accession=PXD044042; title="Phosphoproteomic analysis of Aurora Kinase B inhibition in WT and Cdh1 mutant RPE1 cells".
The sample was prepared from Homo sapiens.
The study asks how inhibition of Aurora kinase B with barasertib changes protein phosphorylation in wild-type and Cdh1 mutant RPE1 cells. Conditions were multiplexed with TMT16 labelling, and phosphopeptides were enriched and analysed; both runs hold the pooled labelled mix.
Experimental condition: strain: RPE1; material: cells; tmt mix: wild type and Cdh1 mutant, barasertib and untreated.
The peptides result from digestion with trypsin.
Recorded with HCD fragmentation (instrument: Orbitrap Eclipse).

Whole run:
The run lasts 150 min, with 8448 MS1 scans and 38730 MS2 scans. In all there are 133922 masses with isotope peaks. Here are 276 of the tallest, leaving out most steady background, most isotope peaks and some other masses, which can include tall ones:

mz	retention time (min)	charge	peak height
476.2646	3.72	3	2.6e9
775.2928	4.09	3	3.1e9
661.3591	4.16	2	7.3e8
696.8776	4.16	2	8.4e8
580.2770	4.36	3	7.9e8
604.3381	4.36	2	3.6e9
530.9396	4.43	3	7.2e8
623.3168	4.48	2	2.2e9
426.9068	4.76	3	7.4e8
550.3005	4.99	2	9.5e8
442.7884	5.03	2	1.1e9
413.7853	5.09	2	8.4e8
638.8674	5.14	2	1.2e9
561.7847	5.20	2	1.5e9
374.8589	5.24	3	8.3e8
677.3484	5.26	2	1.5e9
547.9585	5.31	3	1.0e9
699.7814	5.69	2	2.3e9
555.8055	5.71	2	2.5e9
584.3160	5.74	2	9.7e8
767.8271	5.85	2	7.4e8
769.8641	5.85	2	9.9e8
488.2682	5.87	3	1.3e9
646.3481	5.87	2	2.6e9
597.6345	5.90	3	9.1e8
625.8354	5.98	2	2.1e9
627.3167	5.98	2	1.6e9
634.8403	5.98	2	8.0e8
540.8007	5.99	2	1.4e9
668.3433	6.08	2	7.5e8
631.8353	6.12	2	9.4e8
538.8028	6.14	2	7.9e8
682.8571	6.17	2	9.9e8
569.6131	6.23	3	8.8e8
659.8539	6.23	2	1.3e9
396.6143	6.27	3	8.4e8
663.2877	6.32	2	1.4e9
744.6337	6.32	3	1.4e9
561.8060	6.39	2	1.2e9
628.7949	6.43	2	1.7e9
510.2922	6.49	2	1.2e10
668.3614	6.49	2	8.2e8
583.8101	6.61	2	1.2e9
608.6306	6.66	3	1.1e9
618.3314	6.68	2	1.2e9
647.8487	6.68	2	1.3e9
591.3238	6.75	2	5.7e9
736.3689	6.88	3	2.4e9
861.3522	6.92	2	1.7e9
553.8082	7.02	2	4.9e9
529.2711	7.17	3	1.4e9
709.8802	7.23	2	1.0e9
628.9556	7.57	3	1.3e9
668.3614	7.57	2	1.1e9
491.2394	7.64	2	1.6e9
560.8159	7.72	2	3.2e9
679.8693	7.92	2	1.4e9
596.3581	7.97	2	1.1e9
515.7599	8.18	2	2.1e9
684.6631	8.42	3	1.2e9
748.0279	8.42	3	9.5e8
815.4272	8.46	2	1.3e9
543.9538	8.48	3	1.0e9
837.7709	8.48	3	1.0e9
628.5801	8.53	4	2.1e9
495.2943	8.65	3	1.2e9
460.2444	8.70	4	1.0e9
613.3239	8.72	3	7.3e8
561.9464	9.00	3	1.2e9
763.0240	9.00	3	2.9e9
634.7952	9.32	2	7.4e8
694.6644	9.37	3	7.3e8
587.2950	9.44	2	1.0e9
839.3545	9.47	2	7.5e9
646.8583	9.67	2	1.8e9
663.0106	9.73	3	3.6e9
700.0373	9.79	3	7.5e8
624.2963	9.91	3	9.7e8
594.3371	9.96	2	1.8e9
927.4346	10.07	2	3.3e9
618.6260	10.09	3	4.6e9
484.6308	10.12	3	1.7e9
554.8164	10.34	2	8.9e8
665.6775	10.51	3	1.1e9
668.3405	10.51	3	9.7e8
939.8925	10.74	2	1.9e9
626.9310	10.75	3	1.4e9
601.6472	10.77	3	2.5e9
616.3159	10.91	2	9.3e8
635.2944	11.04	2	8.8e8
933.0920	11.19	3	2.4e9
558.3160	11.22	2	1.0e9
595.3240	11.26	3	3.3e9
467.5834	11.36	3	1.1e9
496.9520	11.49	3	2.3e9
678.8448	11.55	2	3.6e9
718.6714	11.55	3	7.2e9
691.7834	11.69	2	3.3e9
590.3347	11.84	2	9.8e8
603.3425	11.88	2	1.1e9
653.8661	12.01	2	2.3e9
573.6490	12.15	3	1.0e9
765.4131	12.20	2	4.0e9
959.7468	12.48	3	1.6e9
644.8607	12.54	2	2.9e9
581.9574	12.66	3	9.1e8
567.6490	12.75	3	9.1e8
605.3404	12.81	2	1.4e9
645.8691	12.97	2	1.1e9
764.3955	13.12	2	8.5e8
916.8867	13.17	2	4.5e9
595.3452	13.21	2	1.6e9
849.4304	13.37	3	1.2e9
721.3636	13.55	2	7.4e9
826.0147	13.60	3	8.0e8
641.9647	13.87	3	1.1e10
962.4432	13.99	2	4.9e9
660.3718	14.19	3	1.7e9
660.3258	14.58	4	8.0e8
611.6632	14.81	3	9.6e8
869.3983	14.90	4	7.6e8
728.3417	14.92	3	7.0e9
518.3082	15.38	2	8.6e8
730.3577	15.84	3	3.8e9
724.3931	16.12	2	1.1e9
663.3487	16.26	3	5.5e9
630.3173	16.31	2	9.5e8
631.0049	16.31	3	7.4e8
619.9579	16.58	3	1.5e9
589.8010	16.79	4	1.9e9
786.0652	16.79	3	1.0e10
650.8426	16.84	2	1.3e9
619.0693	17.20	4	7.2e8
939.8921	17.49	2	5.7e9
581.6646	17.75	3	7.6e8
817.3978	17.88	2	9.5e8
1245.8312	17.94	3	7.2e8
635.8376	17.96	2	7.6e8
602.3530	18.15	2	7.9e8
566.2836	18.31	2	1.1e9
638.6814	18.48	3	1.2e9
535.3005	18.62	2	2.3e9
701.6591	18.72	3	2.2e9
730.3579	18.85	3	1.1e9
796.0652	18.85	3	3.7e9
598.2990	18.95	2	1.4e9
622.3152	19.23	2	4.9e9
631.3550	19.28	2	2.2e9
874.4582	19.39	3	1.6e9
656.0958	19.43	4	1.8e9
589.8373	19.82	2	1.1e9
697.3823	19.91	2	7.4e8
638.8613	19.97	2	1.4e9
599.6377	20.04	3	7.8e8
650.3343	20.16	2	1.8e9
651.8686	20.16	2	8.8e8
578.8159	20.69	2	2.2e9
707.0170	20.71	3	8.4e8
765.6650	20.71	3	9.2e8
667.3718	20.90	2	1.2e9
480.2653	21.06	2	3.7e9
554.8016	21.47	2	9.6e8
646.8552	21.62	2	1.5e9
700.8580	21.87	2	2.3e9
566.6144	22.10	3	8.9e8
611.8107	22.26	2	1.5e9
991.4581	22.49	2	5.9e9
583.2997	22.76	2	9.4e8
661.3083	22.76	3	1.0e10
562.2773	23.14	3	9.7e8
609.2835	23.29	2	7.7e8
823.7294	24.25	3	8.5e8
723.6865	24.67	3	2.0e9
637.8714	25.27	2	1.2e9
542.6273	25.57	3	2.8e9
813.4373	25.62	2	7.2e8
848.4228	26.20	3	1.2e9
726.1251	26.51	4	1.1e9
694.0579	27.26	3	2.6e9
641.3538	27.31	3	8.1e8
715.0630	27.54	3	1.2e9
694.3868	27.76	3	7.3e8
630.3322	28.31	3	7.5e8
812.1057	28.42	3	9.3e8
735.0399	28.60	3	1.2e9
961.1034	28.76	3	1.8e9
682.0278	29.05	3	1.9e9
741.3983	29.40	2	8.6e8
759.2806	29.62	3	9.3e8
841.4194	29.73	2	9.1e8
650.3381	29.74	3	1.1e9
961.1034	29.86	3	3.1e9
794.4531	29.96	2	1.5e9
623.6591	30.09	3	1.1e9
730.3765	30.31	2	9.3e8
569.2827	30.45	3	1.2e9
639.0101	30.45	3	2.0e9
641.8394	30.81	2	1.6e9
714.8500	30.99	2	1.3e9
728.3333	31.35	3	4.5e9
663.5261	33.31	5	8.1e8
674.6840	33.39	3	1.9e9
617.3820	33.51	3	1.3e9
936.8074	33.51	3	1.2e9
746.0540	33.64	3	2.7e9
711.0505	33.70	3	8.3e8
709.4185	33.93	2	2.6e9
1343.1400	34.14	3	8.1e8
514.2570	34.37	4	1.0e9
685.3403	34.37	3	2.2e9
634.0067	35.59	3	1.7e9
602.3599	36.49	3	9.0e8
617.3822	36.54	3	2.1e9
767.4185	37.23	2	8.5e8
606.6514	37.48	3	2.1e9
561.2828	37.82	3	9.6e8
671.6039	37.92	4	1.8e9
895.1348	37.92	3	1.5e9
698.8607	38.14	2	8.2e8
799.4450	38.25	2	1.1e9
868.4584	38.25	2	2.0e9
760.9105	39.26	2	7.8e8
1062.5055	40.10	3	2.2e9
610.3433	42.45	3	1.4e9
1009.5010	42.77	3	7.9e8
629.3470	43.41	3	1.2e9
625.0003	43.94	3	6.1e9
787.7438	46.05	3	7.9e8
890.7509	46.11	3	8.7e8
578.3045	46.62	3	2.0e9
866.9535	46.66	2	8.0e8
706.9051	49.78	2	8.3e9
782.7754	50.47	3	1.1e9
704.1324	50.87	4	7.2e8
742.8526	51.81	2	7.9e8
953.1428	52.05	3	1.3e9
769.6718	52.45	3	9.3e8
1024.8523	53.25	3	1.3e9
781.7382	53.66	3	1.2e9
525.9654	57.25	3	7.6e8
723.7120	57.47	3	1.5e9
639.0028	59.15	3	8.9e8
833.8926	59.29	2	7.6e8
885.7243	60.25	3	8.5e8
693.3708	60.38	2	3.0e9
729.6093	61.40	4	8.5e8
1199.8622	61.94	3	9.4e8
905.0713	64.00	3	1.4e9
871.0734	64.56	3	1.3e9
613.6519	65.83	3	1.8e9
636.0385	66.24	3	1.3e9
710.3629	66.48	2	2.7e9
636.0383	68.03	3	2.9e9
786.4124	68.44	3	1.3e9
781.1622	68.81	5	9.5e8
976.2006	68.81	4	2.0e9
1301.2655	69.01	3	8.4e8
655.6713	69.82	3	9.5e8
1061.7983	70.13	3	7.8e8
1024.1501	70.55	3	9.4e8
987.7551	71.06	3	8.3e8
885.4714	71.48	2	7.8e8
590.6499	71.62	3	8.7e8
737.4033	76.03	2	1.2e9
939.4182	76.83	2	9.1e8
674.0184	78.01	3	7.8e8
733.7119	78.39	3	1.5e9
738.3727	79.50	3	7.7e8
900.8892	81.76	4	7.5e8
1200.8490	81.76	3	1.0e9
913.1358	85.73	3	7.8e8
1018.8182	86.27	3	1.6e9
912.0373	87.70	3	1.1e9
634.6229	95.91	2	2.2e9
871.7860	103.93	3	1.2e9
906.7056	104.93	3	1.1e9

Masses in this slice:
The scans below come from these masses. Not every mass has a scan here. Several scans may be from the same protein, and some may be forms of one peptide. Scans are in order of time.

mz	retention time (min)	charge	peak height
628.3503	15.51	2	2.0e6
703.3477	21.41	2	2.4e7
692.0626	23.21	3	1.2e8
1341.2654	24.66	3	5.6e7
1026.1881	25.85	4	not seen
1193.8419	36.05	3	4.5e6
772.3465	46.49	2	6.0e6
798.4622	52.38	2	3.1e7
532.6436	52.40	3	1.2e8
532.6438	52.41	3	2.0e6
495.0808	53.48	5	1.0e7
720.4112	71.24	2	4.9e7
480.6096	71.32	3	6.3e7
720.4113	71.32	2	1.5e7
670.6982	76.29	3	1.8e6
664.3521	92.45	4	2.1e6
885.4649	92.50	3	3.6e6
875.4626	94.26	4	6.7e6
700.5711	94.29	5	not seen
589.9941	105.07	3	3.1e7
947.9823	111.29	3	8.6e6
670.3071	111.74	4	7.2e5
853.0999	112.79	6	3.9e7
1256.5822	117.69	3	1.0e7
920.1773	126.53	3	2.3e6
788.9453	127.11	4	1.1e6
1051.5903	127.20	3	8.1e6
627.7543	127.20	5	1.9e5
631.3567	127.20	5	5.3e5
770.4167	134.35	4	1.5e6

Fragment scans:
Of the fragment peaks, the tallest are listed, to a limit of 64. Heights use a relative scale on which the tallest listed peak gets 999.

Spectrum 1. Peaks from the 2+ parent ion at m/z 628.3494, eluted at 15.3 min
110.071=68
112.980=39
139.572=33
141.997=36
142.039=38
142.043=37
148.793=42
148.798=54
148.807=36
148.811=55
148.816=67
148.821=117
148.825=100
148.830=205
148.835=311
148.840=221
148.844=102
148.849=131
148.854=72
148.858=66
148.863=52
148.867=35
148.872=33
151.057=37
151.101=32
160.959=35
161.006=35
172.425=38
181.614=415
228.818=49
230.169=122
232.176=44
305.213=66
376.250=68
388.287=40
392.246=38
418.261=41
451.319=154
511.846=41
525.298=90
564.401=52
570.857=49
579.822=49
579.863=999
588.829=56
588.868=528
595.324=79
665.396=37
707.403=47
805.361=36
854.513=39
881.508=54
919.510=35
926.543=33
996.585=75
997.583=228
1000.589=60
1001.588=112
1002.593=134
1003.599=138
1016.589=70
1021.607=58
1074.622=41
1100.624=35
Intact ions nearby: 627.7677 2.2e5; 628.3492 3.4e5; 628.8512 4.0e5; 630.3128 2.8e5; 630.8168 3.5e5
Candidate peptides: not identified

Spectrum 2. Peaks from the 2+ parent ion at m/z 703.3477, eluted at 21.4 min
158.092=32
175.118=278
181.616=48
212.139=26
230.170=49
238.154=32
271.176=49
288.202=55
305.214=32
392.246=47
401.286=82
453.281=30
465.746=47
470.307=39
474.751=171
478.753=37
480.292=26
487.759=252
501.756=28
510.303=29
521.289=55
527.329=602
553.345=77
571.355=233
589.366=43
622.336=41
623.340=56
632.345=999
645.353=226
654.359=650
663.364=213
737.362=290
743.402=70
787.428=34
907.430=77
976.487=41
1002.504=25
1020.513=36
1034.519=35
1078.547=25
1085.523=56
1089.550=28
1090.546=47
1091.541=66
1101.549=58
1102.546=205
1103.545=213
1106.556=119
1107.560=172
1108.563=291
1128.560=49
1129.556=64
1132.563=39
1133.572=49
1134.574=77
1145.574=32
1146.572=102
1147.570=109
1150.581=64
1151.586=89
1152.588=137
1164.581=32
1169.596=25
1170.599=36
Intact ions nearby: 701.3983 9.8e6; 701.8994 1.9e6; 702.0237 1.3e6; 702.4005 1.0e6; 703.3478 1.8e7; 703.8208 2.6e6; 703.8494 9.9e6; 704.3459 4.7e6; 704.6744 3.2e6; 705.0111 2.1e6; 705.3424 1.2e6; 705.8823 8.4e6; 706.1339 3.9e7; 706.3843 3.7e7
Candidate peptides:
* [+304.2071]-SETDTS[+79.9663]LIR, 90%
* [+304.2071]-SETDT[+79.9663]SLIR, 10%
Protein: T-complex protein 1 subunit zeta (CCT6A, P40227)
Marked peaks (best match): [(158.092, "y1-NH3"), (175.118, "y1"), (271.176, "y2-NH3"), (288.202, "y2"), (305.214, "whole tag"), (392.246, "b1"), (401.286, "y3"), (470.307, "y4-H3PO4"), (521.289, "b2"), (571.355, "y5-H3PO4"), (622.336, "b3"), (654.359, "p-H3PO4 2+"), (737.362, "b4"), (787.428, "y7-H3PO4"), (907.430, "b6-H3PO4"), (1020.513, "b7-H3PO4")]

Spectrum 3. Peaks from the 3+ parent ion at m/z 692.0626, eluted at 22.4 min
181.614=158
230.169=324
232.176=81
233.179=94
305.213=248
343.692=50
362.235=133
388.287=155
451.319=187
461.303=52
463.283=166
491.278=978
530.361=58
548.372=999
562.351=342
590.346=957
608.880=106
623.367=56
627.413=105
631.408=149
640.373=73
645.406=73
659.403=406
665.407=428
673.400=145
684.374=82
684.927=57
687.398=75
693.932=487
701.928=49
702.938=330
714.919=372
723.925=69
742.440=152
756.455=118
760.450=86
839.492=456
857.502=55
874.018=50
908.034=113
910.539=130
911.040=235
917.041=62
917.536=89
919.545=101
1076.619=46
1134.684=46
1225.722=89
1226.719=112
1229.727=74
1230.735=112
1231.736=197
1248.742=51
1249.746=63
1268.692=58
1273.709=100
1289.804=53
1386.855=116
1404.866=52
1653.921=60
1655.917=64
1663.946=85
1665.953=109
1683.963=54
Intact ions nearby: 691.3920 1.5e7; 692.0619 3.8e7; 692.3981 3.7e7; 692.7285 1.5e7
Candidate peptides:
* [+304.2071]-GEVPPK[+304.2071]ET[+79.9663]PK[+304.2071], 99%
Protein: MARCKS-related protein (MARCKSL1, P49006)
Marked peaks: [(305.213, "whole tag"), (362.235, "b1"), (451.319, "y1"), (463.283, "a2"), (491.278, "b2"), (530.361, "y2-H2O"), (548.372, "y2"), (562.351, "a3"), (590.346, "b3"), (608.880, "b6 2+"), (627.413, "PPK[+304.2071] internal"), (631.408, "y3-H3PO4"), (645.406, "y6-H3PO4 2+"), (659.403, "p-H3PO4 3+"), (673.400, "b7 2+"), (687.398, "b4"), (693.932, "y7-H3PO4 2+"), (714.919, "b8-H3PO4 2+"), (756.455, "PPK[+304.2071]E internal"), (760.450, "y4-H3PO4"), (1273.709, "y5-NH3"), (1289.804, "y6-H3PO4"), (1386.855, "y7-H3PO4")]

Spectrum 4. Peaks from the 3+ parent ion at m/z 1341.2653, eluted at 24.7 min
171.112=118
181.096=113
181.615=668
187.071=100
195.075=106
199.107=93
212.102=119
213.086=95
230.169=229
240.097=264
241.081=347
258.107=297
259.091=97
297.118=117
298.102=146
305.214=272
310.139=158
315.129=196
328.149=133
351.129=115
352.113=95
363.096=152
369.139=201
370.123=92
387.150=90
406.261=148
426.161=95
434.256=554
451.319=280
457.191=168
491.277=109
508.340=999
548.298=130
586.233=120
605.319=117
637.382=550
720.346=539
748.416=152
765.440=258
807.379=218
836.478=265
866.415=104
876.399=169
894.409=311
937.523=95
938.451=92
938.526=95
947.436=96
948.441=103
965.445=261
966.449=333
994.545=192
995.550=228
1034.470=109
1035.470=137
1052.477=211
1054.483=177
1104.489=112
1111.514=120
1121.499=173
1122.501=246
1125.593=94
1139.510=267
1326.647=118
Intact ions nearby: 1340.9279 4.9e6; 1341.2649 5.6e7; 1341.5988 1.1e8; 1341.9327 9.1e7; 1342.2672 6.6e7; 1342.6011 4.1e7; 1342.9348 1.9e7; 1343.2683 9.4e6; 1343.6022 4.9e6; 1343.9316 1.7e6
Candidate peptides:
* [+304.2071]-EGGGDSSASSPTEEEQEQGEIGAC[+57.0215]SDEGTAQEGK[+304.2071], 99%
Protein: MARCKS-related protein (MARCKSL1, P49006)
Marked peaks: [(171.112, "IG internal"), (181.096, "PT-H2O internal"), (187.071, "GE internal"), (199.107, "PT internal"), (240.097, "EQ-H2O internal"), (241.081, "EE-H2O internal"), (258.107, "EQ internal"), (259.091, "EE internal"), (297.118, "EQG-H2O internal"), (305.214, "whole tag"), (310.139, "PTE-H2O internal"), (315.129, "EQG internal"), (328.149, "PTE internal"), (363.096, "C[+57.0215]SD internal"), (369.139, "EEQ-H2O internal"), (387.150, "EEQ internal"), (406.261, "a1"), (434.256, "b1"), (451.319, "y1"), (457.191, "PTEE internal"), (491.277, "b2"), (508.340, "y2"), (548.298, "b3"), (586.233, "PTEEE internal"), (605.319, "b4"), (637.382, "y3"), (720.346, "b5"), (748.416, "y4-NH3"), (765.440, "y4"), (807.379, "b6"), (836.478, "y5"), (866.415, "a7"), (876.399, "b7-H2O"), (894.409, "b7"), (937.523, "y6"), (938.526, "y6 13C"), (947.436, "b8-H2O"), (948.441, "b8-H2O 13C"), (965.445, "b8"), (994.545, "y7"), (995.550, "y7 13C"), (1034.470, "b9-H2O"), (1035.470, "b9-H2O 13C"), (1052.477, "b9"), (1111.514, "a10"), (1121.499, "b10-H2O"), (1139.510, "b10")]

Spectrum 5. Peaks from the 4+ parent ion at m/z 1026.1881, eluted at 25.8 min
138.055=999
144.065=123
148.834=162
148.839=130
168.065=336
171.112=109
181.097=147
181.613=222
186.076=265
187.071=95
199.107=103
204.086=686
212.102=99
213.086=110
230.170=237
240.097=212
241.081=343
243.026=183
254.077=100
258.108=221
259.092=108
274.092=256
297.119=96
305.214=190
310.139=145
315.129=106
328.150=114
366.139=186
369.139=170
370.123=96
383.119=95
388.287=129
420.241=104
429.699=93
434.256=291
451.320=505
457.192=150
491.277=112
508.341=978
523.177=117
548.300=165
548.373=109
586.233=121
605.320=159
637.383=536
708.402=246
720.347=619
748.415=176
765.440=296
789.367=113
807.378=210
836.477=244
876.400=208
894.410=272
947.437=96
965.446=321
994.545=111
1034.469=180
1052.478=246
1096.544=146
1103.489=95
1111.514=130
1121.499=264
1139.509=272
Candidate peptides:
* [+304.2071]-EGGGDSSASSPTEEEQEQGEIGAC[+57.0215]S[+79.9663]DEGTAQEGK[+304.2071], 40%
* [+304.2071]-EGGGDSSASSPT[+79.9663]EEEQEQGEIGAC[+57.0215]SDEGTAQEGK[+304.2071], 35%
* [+304.2071]-EGGGDSSASS[+79.9663]PTEEEQEQGEIGAC[+57.0215]SDEGTAQEGK[+304.2071], 10%
Protein: MARCKS-related protein (MARCKSL1, P49006)
Marked peaks (best match): [(171.112, "IG internal"), (181.097, "PT-H2O internal"), (187.071, "GE internal"), (199.107, "PT internal"), (240.097, "EQ-H2O internal"), (241.081, "EE-H2O internal"), (258.108, "EQ internal"), (259.092, "EE internal"), (297.119, "EQG-H2O internal"), (305.214, "whole tag"), (310.139, "PTE-H2O internal"), (315.129, "EQG internal"), (328.150, "PTE internal"), (434.256, "b1"), (451.320, "y1"), (457.192, "PTEE internal"), (491.277, "b2"), (508.341, "y2"), (548.300, "b3"), (586.233, "PTEEE internal"), (605.320, "b4"), (637.383, "y3"), (720.347, "b5"), (748.415, "y4-NH3"), (765.440, "y4"), (789.367, "b6-H2O"), (807.378, "b6"), (836.477, "y5"), (876.400, "b7-H2O"), (894.410, "b7"), (947.437, "b8-H2O"), (965.446, "b8"), (994.545, "y7"), (1034.469, "b9-H2O"), (1052.478, "b9"), (1111.514, "a10"), (1121.499, "b10-H2O"), (1139.509, "b10")]

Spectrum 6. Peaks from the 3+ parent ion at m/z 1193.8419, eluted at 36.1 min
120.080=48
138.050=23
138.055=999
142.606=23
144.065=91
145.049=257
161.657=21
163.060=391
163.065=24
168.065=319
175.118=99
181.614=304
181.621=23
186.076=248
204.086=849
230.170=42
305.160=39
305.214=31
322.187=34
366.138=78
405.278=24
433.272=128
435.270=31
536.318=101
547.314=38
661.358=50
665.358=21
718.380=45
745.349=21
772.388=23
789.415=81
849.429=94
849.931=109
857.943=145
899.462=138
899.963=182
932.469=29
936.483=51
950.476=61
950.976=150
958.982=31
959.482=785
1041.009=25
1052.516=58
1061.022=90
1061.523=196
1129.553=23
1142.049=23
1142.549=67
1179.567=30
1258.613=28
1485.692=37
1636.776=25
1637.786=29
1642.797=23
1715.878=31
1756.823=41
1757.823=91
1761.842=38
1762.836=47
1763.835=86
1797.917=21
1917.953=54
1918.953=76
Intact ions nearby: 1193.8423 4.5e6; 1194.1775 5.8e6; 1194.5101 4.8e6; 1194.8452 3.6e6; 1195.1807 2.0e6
Candidate peptides:
* [+304.2071]-QNNGAFN[+1864.6342]ETLFR, 90%
Protein: Transferrin receptor protein 1 (TFRC, P02786)
Marked peaks: [(120.080, "immonium F"), (138.055, "HexNAc fragment"), (144.065, "HexNAc fragment"), (168.065, "HexNAc-2H2O"), (175.118, "y1"), (186.076, "HexNAc-H2O"), (204.086, "HexNAc"), (305.160, "y2-NH3"), (305.214, "whole tag"), (322.187, "y2"), (366.138, "HexHexNAc"), (405.278, "a1"), (433.272, "b1"), (435.270, "y3"), (536.318, "y4"), (547.314, "b2"), (661.358, "b3"), (665.358, "y5"), (718.380, "b4"), (772.388, "b5-NH3"), (789.415, "b5"), (857.943, "Y0 2+"), (936.483, "b6"), (959.482, "Y1 2+"), (1061.022, "Y2 2+"), (1061.523, "Y2 2+ 13C"), (1142.049, "Y3 2+"), (1179.567, "b8"), (1917.953, "Y1"), (1918.953, "Y1 13C")]

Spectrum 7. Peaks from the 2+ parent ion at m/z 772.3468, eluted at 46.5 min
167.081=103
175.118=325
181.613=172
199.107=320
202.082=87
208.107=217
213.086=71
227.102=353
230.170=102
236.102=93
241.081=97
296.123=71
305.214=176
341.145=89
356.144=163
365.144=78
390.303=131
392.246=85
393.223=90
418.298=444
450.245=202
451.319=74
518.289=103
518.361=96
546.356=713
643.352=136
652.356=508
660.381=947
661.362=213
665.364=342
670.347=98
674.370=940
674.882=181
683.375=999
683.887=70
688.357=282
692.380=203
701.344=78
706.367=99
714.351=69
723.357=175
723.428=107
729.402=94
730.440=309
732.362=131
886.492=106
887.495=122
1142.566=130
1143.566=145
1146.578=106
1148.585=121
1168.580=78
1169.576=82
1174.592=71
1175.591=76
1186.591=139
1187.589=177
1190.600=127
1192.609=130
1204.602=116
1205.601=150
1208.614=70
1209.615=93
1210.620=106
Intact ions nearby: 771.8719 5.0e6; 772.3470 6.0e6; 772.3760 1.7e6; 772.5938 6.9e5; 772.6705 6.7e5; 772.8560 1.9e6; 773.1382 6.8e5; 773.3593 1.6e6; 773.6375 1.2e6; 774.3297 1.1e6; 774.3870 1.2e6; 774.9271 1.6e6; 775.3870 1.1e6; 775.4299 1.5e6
Candidate peptides:
* [+304.2071]-SGS[+79.9663]TS[+79.9663]PLGFAR, 75%
* [+304.2071]-SGST[+79.9663]S[+79.9663]PLGFAR, 15%
Protein: Serine/threonine-protein kinase ULK1 (ULK1, O75385)
Marked peaks (best match): [(175.118, "y1"), (305.214, "whole tag"), (392.246, "b1"), (393.223, "y3"), (450.245, "y4"), (518.289, "b3-H3PO4"), (643.352, "y6-NH3"), (660.381, "y6"), (723.357, "p-H3PO4 2+"), (729.402, "y7-H3PO4")]

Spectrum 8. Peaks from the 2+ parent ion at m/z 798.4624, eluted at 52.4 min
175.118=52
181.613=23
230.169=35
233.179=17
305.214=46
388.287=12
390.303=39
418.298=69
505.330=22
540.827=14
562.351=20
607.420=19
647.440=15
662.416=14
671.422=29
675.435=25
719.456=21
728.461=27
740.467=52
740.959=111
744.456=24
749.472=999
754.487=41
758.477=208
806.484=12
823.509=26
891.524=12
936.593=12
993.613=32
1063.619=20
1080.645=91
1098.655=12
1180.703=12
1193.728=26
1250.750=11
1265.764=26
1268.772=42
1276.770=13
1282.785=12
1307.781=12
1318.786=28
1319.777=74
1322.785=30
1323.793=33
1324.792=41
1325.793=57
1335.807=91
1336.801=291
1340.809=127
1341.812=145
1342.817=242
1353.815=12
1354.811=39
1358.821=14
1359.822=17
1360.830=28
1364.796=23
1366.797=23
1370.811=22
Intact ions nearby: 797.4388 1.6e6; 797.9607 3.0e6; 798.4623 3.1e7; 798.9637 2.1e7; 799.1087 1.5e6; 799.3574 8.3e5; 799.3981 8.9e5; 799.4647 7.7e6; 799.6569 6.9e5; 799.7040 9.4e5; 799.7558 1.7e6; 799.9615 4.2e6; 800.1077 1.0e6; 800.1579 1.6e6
Candidate peptides:
* [+304.2071]-LSGLS[+79.9663]FK[+304.2071]R, 99%
Protein: MARCKS-related protein (MARCKSL1, P49006)
Marked peaks: [(175.118, "y1"), (305.214, "whole tag"), (390.303, "a1"), (418.298, "b1"), (505.330, "b2"), (540.827, "y7-H3PO4 2+"), (562.351, "b3"), (607.420, "y2"), (647.440, "a4"), (662.416, "b7-H3PO4 2+"), (675.435, "b4"), (744.456, "b5-H3PO4"), (749.472, "p-H3PO4 2+"), (754.487, "y3"), (823.509, "y4-H3PO4"), (891.524, "b6-H3PO4"), (936.593, "y5-H3PO4"), (993.613, "y6-H3PO4"), (1080.645, "y7-H3PO4")]

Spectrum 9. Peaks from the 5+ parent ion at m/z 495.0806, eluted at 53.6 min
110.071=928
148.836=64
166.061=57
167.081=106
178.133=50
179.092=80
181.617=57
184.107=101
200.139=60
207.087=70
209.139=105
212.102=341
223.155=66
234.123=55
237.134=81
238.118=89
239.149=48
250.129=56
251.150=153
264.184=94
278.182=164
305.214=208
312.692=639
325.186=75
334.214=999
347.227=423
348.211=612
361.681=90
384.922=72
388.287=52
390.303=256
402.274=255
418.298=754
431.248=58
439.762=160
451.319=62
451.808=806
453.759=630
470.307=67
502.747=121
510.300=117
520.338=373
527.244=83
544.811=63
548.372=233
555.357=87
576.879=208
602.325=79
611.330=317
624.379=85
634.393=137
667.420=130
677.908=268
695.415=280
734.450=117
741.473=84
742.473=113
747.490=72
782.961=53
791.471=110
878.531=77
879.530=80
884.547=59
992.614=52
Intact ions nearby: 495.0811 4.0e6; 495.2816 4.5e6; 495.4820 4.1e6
Candidate peptides:
* [+304.2071]-LHS[+79.9663]APNLSDLHVVRPK[+304.2071], 99%
Protein: Serine/threonine-protein kinase ULK1 (ULK1, O75385)
Marked peaks: [(110.071, "immonium H"), (184.107, "PN-CO internal"), (209.139, "HV-CO internal"), (212.102, "PN internal"), (223.155, "LH-CO internal"), (237.134, "HV internal"), (251.150, "LH internal"), (278.182, "b2 2+"), (305.214, "whole tag"), (312.692, "b3-H3PO4 2+"), (325.186, "PNL internal"), (347.227, "y6 3+"), (348.211, "b4-H3PO4 2+"), (361.681, "b3 2+"), (384.922, "y7 3+"), (390.303, "a1"), (402.274, "y4 2+"), (418.298, "b1"), (451.319, "y1"), (451.808, "y5 2+"), (453.759, "b6-H3PO4 2+"), (502.747, "b6 2+"), (510.300, "b7-H3PO4 2+"), (520.338, "y6 2+"), (527.244, "PNLSD internal"), (548.372, "y2"), (555.357, "b2"), (576.879, "y7 2+"), (611.330, "b9-H3PO4 2+"), (624.379, "b3-H3PO4"), (634.393, "y8 2+"), (677.908, "y9 2+"), (695.415, "b4-H3PO4"), (734.450, "y10 2+"), (782.961, "y11-NH3 2+"), (791.471, "y11 2+")]

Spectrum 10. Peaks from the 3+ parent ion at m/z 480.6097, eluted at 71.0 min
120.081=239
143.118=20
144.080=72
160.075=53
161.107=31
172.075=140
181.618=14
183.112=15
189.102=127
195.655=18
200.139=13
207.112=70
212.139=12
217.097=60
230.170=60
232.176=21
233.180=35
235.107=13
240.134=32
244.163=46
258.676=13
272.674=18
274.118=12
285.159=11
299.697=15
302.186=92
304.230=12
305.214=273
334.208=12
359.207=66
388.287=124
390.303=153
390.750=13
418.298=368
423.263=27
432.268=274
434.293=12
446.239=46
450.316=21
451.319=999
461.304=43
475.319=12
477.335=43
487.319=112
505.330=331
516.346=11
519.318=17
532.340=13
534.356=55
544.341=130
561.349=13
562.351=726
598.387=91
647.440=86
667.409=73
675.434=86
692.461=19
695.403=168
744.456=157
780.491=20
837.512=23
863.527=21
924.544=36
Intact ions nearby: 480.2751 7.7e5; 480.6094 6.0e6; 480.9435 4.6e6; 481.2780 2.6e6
Relative to scan 8, the neutral mass is about 156.10 Da lighter. Recurring here: scan 8's b1, b2, b3 and b4. Moved by the same mass: that scan's y2 to 451.319 (y1 here), y3 to 598.387 (y2 here).
Candidate peptides:
* [+304.2071]-LSGLS[+79.9663]FK[+304.2071], 99%
Protein: MARCKS-related protein (MARCKSL1, P49006)
Marked peaks: [(120.081, "immonium F"), (299.697, "y2 2+"), (305.214, "whole tag"), (334.208, "y3-H3PO4 2+"), (390.303, "a1"), (390.750, "y4-H3PO4 2+"), (418.298, "b1"), (434.293, "y1-NH3"), (451.319, "y1"), (477.335, "a2"), (487.319, "b2-H2O"), (505.330, "b2"), (534.356, "a3"), (544.341, "b3-H2O"), (562.351, "b3"), (598.387, "y2"), (647.440, "a4"), (667.409, "y3-H3PO4"), (675.434, "b4"), (744.456, "b5-H3PO4"), (780.491, "y4-H3PO4"), (837.512, "y5-H3PO4"), (924.544, "y6-H3PO4")]

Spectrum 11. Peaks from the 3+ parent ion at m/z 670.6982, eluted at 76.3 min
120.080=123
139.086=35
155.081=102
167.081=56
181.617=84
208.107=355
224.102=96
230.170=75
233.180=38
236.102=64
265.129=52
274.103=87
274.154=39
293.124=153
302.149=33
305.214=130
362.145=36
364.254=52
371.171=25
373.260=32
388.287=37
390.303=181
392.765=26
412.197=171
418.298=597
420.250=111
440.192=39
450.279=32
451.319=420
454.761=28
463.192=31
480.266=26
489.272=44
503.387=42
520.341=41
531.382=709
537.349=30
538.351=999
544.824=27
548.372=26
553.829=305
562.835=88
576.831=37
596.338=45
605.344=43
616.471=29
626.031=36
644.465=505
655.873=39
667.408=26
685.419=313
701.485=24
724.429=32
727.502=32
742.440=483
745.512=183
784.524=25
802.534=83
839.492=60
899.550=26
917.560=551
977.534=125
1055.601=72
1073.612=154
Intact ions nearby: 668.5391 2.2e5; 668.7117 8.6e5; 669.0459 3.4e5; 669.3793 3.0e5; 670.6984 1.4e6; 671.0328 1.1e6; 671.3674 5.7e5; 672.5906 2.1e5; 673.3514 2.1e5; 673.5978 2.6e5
Candidate peptides:
* [+304.2071]-IILTGDSS[+79.9663]PGFSK[+304.2071], 95%
* [+304.2071]-IILTGDS[+79.9663]SPGFSK[+304.2071], 5%
Protein: CREB-regulated transcription coactivator 2 (CRTC2, Q53ET0)
Marked peaks (best match): [(120.080, "immonium F"), (155.081, "PG internal"), (274.103, "TGD internal"), (302.149, "PGF internal"), (305.214, "whole tag"), (390.303, "a1"), (418.298, "b1"), (420.250, "y5 2+"), (451.319, "y1"), (454.761, "y6-H3PO4 2+"), (503.387, "a2"), (520.341, "y2-H2O"), (531.382, "b2"), (538.351, "y2"), (616.471, "a3"), (644.465, "b3"), (667.408, "y3-H2O"), (685.419, "y3"), (724.429, "y4-H2O"), (727.502, "b4-H2O"), (742.440, "y4"), (745.512, "b4"), (784.524, "b5-H2O"), (802.534, "b5"), (839.492, "y5"), (899.550, "b6-H2O"), (917.560, "b6"), (1073.612, "b8-H3PO4")]

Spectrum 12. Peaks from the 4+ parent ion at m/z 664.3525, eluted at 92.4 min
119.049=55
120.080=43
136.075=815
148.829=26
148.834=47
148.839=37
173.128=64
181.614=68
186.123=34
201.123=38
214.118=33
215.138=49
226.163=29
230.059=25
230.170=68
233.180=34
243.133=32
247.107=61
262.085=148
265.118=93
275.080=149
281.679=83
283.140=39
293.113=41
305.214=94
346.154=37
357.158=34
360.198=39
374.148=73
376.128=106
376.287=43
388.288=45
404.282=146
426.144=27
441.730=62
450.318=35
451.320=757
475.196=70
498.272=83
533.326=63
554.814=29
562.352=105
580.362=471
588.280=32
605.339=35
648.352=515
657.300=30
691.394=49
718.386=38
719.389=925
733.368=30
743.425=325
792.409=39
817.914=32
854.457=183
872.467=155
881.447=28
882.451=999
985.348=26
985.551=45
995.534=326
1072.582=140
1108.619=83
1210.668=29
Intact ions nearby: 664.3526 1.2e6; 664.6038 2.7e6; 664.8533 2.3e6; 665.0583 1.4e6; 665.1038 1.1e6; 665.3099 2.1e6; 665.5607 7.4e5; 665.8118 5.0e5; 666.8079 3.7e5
Candidate peptides:
* [+304.2071]-VEDAYILTC[+57.0215]NVSLEYEK[+304.2071], 99%
Protein: T-complex protein 1 subunit zeta (CCT6A, P40227)
Marked peaks: [(136.075, "immonium Y"), (173.128, "SL-CO internal"), (186.123, "NV-CO internal"), (201.123, "SL internal"), (214.118, "NV internal"), (215.138, "LT internal"), (226.163, "y1 2+"), (243.133, "LE internal"), (262.085, "TC[+57.0215] internal"), (265.118, "EY-CO internal"), (275.080, "C[+57.0215]N internal"), (281.679, "y2-H2O 2+"), (293.113, "EY internal"), (305.214, "whole tag"), (374.148, "C[+57.0215]NV internal"), (376.128, "TC[+57.0215]N internal"), (376.287, "a1"), (404.282, "b1"), (451.320, "y1"), (475.196, "TC[+57.0215]NV internal"), (533.326, "b2"), (562.352, "y2-H2O"), (580.362, "y2"), (648.352, "b3"), (691.394, "a4"), (719.389, "b4"), (743.425, "y3"), (854.457, "y4-H2O"), (872.467, "y4"), (882.451, "b5"), (985.551, "y5"), (995.534, "b6"), (1072.582, "y6"), (1108.619, "b7")]

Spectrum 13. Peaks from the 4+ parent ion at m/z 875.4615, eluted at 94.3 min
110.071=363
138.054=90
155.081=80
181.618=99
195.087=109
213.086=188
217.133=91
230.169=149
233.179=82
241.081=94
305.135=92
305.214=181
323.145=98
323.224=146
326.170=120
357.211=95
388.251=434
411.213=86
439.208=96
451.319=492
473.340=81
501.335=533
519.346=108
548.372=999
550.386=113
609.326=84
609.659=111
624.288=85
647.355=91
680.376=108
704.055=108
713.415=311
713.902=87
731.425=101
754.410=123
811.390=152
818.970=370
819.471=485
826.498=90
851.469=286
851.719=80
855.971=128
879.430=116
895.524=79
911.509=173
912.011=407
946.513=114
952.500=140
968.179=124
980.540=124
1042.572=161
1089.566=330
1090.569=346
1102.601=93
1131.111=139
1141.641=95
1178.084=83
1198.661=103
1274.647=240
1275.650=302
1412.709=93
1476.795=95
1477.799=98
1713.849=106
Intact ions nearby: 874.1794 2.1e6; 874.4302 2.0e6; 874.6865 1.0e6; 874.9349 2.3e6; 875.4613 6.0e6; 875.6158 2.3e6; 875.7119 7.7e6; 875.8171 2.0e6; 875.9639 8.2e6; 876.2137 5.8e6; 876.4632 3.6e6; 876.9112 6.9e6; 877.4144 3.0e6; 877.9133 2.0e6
Candidate peptides:
* [+304.2071]-T[+79.9663]LPDLSEVGPFHGQPLGPGLRPGEDPK[+304.2071], 99%
Protein: Serine/threonine-protein kinase ULK1 (ULK1, O75385)
Marked peaks: [(110.071, "immonium H"), (305.214, "whole tag"), (323.145, "HGQ internal"), (326.170, "LPD internal"), (439.208, "GPFH internal"), (451.319, "y1"), (501.335, "b2-H3PO4"), (548.372, "y2"), (713.415, "b4-H3PO4"), (713.902, "y11 2+"), (811.390, "b4"), (818.970, "y13 2+"), (819.471, "y13 2+ 13C"), (826.498, "b5-H3PO4"), (911.509, "y15 2+"), (946.513, "y6"), (1042.572, "b7-H3PO4"), (1141.641, "b8-H3PO4"), (1198.661, "b9-H3PO4")]

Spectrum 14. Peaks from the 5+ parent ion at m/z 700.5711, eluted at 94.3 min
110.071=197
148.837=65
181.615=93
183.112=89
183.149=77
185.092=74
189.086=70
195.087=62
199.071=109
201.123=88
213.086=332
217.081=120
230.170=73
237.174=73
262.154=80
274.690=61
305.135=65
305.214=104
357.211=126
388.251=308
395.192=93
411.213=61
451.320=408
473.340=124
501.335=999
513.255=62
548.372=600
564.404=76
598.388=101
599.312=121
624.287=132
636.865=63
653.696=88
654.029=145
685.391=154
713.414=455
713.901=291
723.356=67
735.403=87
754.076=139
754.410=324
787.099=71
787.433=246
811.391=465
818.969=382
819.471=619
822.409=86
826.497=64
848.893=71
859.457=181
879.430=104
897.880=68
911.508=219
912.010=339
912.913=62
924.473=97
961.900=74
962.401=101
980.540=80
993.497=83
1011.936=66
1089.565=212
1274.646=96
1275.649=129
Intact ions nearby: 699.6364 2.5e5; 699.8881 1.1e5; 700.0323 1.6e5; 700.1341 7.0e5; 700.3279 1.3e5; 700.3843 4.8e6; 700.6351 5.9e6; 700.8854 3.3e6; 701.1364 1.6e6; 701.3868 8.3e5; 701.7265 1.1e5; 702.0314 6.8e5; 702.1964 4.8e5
Same neutral mass as scan 13, in a different charge state and at about the same time. The peaks in common include that scan's b4, y1, y2, y11 2+, y13 2+ and y15 2+.
Candidate peptides:
* [+304.2071]-T[+79.9663]LPDLSEVGPFHGQPLGPGLRPGEDPK[+304.2071], 99%
Protein: Serine/threonine-protein kinase ULK1 (ULK1, O75385)
Marked peaks: [(110.071, "immonium H"), (183.112, "LS-H2O internal"), (185.092, "PD-CO internal"), (189.086, "SE-CO internal"), (195.087, "HG internal"), (199.071, "SE-H2O internal"), (201.123, "LS internal"), (213.086, "PD internal"), (217.081, "SE internal"), (274.690, "y2 2+"), (305.214, "whole tag"), (451.320, "y1"), (501.335, "b2-H3PO4"), (548.372, "y2"), (598.388, "b3-H3PO4"), (599.312, "b2"), (636.865, "y9 2+"), (653.696, "y16 3+"), (654.029, "y16 3+ 13C"), (685.391, "y10 2+"), (713.414, "b4-H3PO4"), (713.901, "y11 2+"), (754.076, "y19 3+"), (754.410, "y19 3+ 13C"), (787.099, "y20 3+"), (811.391, "b4"), (818.969, "y13 2+"), (819.471, "y13 2+ 13C"), (826.497, "b5-H3PO4"), (911.508, "y15 2+"), (912.010, "y15 2+ 13C"), (924.473, "b5"), (993.497, "b6-H2O")]

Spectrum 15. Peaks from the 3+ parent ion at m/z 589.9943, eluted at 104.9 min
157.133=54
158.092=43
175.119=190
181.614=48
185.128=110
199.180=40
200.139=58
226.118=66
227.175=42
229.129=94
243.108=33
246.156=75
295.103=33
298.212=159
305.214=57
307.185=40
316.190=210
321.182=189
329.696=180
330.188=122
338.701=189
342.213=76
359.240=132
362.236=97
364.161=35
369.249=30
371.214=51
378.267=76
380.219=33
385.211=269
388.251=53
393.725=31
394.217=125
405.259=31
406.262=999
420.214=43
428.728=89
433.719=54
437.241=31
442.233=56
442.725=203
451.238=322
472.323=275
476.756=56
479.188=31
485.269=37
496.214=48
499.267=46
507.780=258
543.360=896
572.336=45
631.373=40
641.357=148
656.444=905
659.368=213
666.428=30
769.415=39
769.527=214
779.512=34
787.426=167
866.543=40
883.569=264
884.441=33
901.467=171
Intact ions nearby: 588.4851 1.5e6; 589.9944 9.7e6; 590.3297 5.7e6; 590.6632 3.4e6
Candidate peptides:
* [+304.2071]-TPS[+79.9663]SQNLLALLAR, 60%
* [+304.2071]-TPSS[+79.9663]QNLLALLAR, 35%
Protein: Serine/threonine-protein kinase ULK1 (ULK1, O75385)
Marked peaks (best match): [(157.133, "LA-CO internal"), (158.092, "y1-NH3"), (175.119, "y1"), (185.128, "LA internal"), (199.180, "LL-CO internal"), (227.175, "LL internal"), (229.129, "y2-NH3"), (243.108, "QN internal"), (246.156, "y2"), (298.212, "LLA internal"), (305.214, "whole tag"), (342.213, "y3-NH3"), (359.240, "y3"), (369.249, "ALLA internal"), (378.267, "a1"), (406.262, "b1"), (472.323, "y4"), (543.360, "y5"), (572.336, "b3-H3PO4"), (656.444, "y6"), (659.368, "b4-H3PO4"), (769.527, "y7"), (787.426, "b5-H3PO4"), (866.543, "y8-NH3"), (883.569, "y8"), (901.467, "b6-H3PO4")]

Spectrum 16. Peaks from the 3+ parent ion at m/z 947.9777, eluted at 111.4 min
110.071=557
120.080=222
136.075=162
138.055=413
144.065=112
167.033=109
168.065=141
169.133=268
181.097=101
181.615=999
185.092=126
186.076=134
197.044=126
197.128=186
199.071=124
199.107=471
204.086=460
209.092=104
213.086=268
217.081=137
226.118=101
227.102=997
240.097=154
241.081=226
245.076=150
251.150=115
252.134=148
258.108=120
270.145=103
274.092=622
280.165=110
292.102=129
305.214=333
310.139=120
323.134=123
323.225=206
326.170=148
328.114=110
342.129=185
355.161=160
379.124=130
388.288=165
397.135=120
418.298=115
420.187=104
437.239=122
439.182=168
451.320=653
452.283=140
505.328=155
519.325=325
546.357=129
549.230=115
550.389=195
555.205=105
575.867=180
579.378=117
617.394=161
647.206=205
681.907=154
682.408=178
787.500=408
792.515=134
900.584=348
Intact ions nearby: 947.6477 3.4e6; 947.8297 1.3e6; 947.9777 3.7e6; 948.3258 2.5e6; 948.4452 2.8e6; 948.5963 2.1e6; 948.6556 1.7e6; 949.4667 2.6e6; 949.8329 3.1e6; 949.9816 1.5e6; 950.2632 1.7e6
Candidate peptides: not identified

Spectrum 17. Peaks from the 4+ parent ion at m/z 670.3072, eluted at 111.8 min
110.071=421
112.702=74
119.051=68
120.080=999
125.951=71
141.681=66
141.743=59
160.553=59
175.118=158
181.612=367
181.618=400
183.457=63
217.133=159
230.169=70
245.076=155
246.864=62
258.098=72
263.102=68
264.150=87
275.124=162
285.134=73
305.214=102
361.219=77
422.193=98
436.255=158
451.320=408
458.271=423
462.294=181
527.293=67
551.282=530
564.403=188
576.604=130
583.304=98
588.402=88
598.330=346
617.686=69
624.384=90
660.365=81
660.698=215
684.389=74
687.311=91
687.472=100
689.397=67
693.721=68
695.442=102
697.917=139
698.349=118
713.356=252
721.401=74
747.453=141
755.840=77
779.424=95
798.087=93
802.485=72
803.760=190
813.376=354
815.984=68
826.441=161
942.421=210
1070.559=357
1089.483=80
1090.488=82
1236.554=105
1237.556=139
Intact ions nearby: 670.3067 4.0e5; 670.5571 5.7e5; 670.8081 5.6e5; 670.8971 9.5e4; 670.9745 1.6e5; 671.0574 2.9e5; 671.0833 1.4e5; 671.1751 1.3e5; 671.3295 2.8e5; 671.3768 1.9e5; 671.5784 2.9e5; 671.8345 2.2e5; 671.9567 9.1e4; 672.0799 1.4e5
Candidate peptides:
* [+304.2071]-MDFDEFFHHPFLDAS[+79.9663]PSVR, 99%
Protein: Serine/threonine-protein kinase ULK1 (ULK1, O75385)
Marked peaks: [(110.071, "immonium H"), (120.080, "immonium F"), (175.118, "y1"), (245.076, "DE internal"), (263.102, "DF internal"), (264.150, "y5-H3PO4 2+"), (275.124, "HH internal"), (285.134, "FH internal"), (305.214, "whole tag"), (361.219, "y3"), (422.193, "FHH internal"), (436.255, "b1"), (458.271, "y4"), (527.293, "y5-H3PO4"), (551.282, "b2"), (598.330, "y6-H3PO4"), (687.311, "b8 2+"), (698.349, "b3"), (713.356, "y7-H3PO4"), (755.840, "b9 2+"), (813.376, "b4"), (826.441, "y8-H3PO4"), (942.421, "b5"), (1070.559, "y10-H3PO4"), (1089.483, "b6"), (1090.488, "b6 13C"), (1236.554, "b7"), (1237.556, "b7 13C")]

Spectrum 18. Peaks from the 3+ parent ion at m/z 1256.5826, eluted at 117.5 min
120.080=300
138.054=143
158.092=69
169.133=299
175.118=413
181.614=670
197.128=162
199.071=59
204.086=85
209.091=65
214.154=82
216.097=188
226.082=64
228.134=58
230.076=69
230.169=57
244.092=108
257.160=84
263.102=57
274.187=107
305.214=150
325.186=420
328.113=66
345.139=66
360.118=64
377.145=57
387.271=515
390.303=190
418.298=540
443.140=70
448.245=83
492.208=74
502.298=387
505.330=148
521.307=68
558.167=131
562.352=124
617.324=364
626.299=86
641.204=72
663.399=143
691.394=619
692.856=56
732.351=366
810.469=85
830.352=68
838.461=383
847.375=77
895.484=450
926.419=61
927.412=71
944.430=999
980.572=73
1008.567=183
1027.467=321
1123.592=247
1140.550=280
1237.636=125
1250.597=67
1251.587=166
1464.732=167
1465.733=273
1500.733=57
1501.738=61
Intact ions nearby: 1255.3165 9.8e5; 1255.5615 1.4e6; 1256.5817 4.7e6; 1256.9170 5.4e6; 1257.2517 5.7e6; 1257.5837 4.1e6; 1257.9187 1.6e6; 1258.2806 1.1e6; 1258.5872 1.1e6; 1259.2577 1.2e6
Candidate peptides: none found

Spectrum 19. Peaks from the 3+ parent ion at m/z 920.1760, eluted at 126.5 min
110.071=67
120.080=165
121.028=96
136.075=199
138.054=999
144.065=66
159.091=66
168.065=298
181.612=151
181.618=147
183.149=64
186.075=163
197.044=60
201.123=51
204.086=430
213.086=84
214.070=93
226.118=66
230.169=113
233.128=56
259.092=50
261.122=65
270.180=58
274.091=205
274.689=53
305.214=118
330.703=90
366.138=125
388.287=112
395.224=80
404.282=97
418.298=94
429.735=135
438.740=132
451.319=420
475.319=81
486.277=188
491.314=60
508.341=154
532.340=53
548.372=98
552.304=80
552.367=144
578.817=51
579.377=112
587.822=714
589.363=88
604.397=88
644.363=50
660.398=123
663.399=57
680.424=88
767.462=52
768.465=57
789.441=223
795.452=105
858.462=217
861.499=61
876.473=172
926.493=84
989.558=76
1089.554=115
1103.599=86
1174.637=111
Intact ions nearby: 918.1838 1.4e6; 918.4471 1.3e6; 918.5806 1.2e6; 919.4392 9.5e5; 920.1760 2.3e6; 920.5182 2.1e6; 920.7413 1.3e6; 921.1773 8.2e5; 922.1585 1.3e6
Candidate peptides:
* [+304.2071]-VANAESLNAIGVLIYMDQTK[+304.2071], 90%
Protein: Transferrin receptor protein 1 (TFRC, P02786)
Marked peaks: [(136.075, "immonium Y"), (270.180, "IGV internal"), (305.214, "whole tag"), (404.282, "b1"), (451.319, "y1"), (475.319, "b2"), (552.367, "y2"), (589.363, "b3"), (660.398, "b4"), (663.399, "y3-NH3"), (680.424, "y3"), (789.441, "b5"), (795.452, "y4"), (858.462, "b6-H2O"), (876.473, "b6"), (926.493, "y5"), (989.558, "b7"), (1089.554, "y6"), (1103.599, "b8"), (1174.637, "b9")]

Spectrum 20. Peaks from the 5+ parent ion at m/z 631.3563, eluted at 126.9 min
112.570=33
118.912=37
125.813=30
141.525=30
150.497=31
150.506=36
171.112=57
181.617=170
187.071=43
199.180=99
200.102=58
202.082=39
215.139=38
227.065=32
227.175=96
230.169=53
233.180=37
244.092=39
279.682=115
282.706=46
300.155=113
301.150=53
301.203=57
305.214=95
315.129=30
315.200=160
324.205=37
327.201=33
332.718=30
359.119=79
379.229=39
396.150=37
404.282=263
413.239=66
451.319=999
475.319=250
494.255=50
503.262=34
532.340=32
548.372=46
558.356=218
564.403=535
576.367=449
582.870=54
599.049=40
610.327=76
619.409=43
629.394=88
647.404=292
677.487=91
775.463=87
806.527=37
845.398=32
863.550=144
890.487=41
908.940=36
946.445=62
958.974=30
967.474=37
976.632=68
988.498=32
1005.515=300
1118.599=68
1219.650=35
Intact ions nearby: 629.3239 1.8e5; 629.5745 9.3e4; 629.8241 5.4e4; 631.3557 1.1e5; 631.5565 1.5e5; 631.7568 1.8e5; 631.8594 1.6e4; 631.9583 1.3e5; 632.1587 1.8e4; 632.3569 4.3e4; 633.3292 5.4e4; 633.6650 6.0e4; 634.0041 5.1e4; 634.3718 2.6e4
Candidate peptides:
* [+304.2071]-VATAQDDITGDGTTSNVLIIGELLK[+304.2071], 99%
Protein: T-complex protein 1 subunit zeta (CCT6A, P40227)
Marked peaks: [(171.112, "IG internal"), (187.071, "GE internal"), (199.180, "LI-CO internal"), (200.102, "AQ internal"), (202.082, "SN internal"), (215.139, "IT internal"), (227.175, "LI internal"), (244.092, "QD internal"), (282.706, "y2 2+"), (300.155, "IGE internal"), (301.150, "TAQ internal"), (305.214, "whole tag"), (315.129, "AQD internal"), (327.201, "NVL internal"), (359.119, "QDD internal"), (404.282, "b1"), (413.239, "IIGE internal"), (451.319, "y1"), (475.319, "b2"), (548.372, "a3"), (558.356, "b3-H2O"), (564.403, "y2"), (576.367, "b3"), (619.409, "a4"), (629.394, "b4-H2O"), (647.404, "b4"), (677.487, "y3"), (775.463, "b5"), (806.527, "y4"), (863.550, "y5"), (890.487, "b6"), (976.632, "y6"), (988.498, "b7-NH3"), (1005.515, "b7"), (1118.599, "b8"), (1219.650, "b9")]

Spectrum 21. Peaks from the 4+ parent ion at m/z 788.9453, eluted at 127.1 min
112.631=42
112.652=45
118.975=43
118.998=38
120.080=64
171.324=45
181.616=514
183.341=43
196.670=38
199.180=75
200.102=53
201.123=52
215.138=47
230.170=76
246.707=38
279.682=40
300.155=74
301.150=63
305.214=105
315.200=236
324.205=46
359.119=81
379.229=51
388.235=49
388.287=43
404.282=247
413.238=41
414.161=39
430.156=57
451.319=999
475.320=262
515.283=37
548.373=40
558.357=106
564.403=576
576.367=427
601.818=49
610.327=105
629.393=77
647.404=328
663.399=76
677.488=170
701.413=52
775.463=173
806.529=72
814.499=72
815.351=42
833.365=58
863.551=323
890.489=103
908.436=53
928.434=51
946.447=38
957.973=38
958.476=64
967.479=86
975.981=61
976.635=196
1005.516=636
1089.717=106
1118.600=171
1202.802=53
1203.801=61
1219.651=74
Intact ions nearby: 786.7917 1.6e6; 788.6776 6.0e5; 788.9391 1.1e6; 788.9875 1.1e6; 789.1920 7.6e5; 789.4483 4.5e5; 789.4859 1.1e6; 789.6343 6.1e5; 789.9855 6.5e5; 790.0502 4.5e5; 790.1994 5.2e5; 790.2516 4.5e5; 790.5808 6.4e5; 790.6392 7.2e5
Same neutral mass as scan 20, in a different charge state and at about the same time. The peaks in common include that scan's b8, b9, y1, y2, y3, y4, y5 and y6.
Candidate peptides:
* [+304.2071]-VATAQDDITGDGTTSNVLIIGELLK[+304.2071], 99%
Protein: T-complex protein 1 subunit zeta (CCT6A, P40227)
Marked peaks: [(200.102, "AQ internal"), (215.138, "IT internal"), (300.155, "IGE internal"), (301.150, "TAQ internal"), (305.214, "whole tag"), (359.119, "QDD internal"), (404.282, "b1"), (413.238, "IIGE internal"), (430.156, "AQDD internal"), (451.319, "y1"), (475.320, "b2"), (548.373, "a3"), (558.357, "b3-H2O"), (564.403, "y2"), (576.367, "b3"), (629.393, "b4-H2O"), (647.404, "b4"), (677.488, "y3"), (775.463, "b5"), (806.529, "y4"), (863.551, "y5"), (890.489, "b6"), (976.635, "y6"), (1005.516, "b7"), (1089.717, "y7"), (1118.600, "b8"), (1202.802, "y8"), (1203.801, "y8 13C"), (1219.651, "b9")]

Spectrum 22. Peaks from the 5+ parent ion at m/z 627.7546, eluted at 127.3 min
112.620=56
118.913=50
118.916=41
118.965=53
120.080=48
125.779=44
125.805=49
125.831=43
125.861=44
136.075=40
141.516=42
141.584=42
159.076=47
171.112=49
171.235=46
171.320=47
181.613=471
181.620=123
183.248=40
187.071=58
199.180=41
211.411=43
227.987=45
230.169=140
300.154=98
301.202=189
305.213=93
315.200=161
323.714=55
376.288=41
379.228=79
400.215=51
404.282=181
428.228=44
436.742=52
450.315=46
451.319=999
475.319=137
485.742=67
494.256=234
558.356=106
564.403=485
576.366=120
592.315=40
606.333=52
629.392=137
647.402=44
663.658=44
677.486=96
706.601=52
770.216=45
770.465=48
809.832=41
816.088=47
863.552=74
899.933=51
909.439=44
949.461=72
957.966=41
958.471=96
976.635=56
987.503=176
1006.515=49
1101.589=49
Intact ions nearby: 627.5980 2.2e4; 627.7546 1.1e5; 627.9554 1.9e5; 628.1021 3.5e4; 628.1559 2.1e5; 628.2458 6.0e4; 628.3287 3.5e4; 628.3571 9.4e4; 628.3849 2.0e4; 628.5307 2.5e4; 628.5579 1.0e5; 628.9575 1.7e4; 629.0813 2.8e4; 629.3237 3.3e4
Candidate peptides: no peptide assigned

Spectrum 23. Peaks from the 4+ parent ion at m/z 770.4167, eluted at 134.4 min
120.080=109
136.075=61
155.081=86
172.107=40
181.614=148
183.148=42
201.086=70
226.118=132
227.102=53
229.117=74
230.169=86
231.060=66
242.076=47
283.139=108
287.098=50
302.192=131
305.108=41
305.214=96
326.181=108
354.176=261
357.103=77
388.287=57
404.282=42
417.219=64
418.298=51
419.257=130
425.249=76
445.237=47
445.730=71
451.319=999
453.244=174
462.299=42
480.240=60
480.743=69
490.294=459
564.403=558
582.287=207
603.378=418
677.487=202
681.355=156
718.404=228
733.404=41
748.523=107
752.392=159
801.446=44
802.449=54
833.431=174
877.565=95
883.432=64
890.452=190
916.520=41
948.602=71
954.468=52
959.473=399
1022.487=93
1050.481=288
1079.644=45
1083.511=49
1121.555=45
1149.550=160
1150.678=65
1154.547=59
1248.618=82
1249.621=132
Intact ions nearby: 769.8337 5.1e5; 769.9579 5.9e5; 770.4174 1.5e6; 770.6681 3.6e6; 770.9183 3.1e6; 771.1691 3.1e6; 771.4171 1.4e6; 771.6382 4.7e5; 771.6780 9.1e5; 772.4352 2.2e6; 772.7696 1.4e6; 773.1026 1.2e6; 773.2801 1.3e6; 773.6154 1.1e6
Candidate peptides:
* [+304.2071]-NAIDDGC[+57.0215]VVPGAGAVEVAMAEALIK[+304.2071], 99%
Protein: T-complex protein 1 subunit zeta (CCT6A, P40227)
Marked peaks: [(155.081, "PG internal"), (201.086, "AE internal"), (226.118, "PGA internal"), (229.117, "ID internal"), (231.060, "DD internal"), (283.139, "PGAG internal"), (305.214, "whole tag"), (354.176, "PGAGA internal"), (419.257, "b1"), (451.319, "y1"), (453.244, "PGAGAV internal"), (462.299, "a2"), (490.294, "b2"), (564.403, "y2"), (603.378, "b3"), (677.487, "y3"), (718.404, "b4"), (748.523, "y4"), (833.431, "b5"), (877.565, "y5"), (890.452, "b6"), (948.602, "y6"), (1022.487, "a7"), (1050.481, "b7"), (1079.644, "y7"), (1121.555, "a8"), (1149.550, "b8"), (1150.678, "y8"), (1248.618, "b9")]

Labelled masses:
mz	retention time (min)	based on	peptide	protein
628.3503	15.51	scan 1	not assigned	-
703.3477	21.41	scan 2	[+304.2071]-SETDTS[+79.9663]LIR (site uncertain)	CCT6A
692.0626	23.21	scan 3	[+304.2071]-GEVPPK[+304.2071]ET[+79.9663]PK[+304.2071]	MARCKSL1
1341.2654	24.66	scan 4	[+304.2071]-EGGGDSSASSPTEEEQEQGEIGAC[+57.0215]SDEGTAQEGK[+304.2071]	MARCKSL1
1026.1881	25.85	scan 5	[+304.2071]-EGGGDSSASSPTEEEQEQGEIGAC[+57.0215]S[+79.9663]DEGTAQEGK[+304.2071] (site uncertain)	MARCKSL1
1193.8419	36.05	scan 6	[+304.2071]-QNNGAFN[+1864.6342]ETLFR	TFRC
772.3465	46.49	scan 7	[+304.2071]-SGS[+79.9663]TS[+79.9663]PLGFAR (site uncertain)	ULK1
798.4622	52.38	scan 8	[+304.2071]-LSGLS[+79.9663]FK[+304.2071]R	MARCKSL1
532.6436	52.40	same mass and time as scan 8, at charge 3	[+304.2071]-LSGLS[+79.9663]FK[+304.2071]R	MARCKSL1
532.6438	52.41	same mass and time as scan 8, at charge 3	[+304.2071]-LSGLS[+79.9663]FK[+304.2071]R	MARCKSL1
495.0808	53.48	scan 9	[+304.2071]-LHS[+79.9663]APNLSDLHVVRPK[+304.2071]	ULK1
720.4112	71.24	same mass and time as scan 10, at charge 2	[+304.2071]-LSGLS[+79.9663]FK[+304.2071]	MARCKSL1
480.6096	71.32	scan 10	[+304.2071]-LSGLS[+79.9663]FK[+304.2071]	MARCKSL1
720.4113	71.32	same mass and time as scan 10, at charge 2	[+304.2071]-LSGLS[+79.9663]FK[+304.2071]	MARCKSL1
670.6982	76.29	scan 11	[+304.2071]-IILTGDSS[+79.9663]PGFSK[+304.2071] (site uncertain)	CRTC2
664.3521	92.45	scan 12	[+304.2071]-VEDAYILTC[+57.0215]NVSLEYEK[+304.2071]	CCT6A
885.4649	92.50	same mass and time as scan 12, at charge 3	[+304.2071]-VEDAYILTC[+57.0215]NVSLEYEK[+304.2071]	CCT6A
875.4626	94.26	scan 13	[+304.2071]-T[+79.9663]LPDLSEVGPFHGQPLGPGLRPGEDPK[+304.2071]	ULK1
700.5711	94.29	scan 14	[+304.2071]-T[+79.9663]LPDLSEVGPFHGQPLGPGLRPGEDPK[+304.2071]	ULK1
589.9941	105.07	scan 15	[+304.2071]-TPS[+79.9663]SQNLLALLAR (site uncertain)	ULK1
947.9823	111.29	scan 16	not assigned	-
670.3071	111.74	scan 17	[+304.2071]-MDFDEFFHHPFLDAS[+79.9663]PSVR	ULK1
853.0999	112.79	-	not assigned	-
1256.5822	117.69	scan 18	not assigned	-
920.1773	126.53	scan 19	[+304.2071]-VANAESLNAIGVLIYMDQTK[+304.2071]	TFRC
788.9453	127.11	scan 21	[+304.2071]-VATAQDDITGDGTTSNVLIIGELLK[+304.2071]	CCT6A
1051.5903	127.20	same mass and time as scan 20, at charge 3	[+304.2071]-VATAQDDITGDGTTSNVLIIGELLK[+304.2071]	CCT6A
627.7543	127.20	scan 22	not assigned	-
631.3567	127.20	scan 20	[+304.2071]-VATAQDDITGDGTTSNVLIIGELLK[+304.2071]	CCT6A
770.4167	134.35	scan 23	[+304.2071]-NAIDDGC[+57.0215]VVPGAGAVEVAMAEALIK[+304.2071]	CCT6A

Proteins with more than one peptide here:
- Scans 2, 12, 20, 21 and 23: 4 peptides of T-complex protein 1 subunit zeta (CCT6A, P40227). These scans cover residues 80-104, 200-208, 225-241 and 400-424 of its 531 residues.
- Scans 3, 4, 5, 8 and 10: 4 peptides of MARCKS-related protein (MARCKSL1, P49006). These scans cover residues 78-87, 100-107 and 111-144 of its 195 residues.
- Scans 6 and 19: 2 peptides of Transferrin receptor protein 1 (TFRC, P02786). These scans cover residues 268-287 and 721-732 of its 760 residues.
- Scans 7, 9, 13, 14, 15 and 17: 5 peptides of Serine/threonine-protein kinase ULK1 (ULK1, O75385). These scans cover residues 267-285, 465-475, 554-569, 636-648 and 660-686 of its 1050 residues.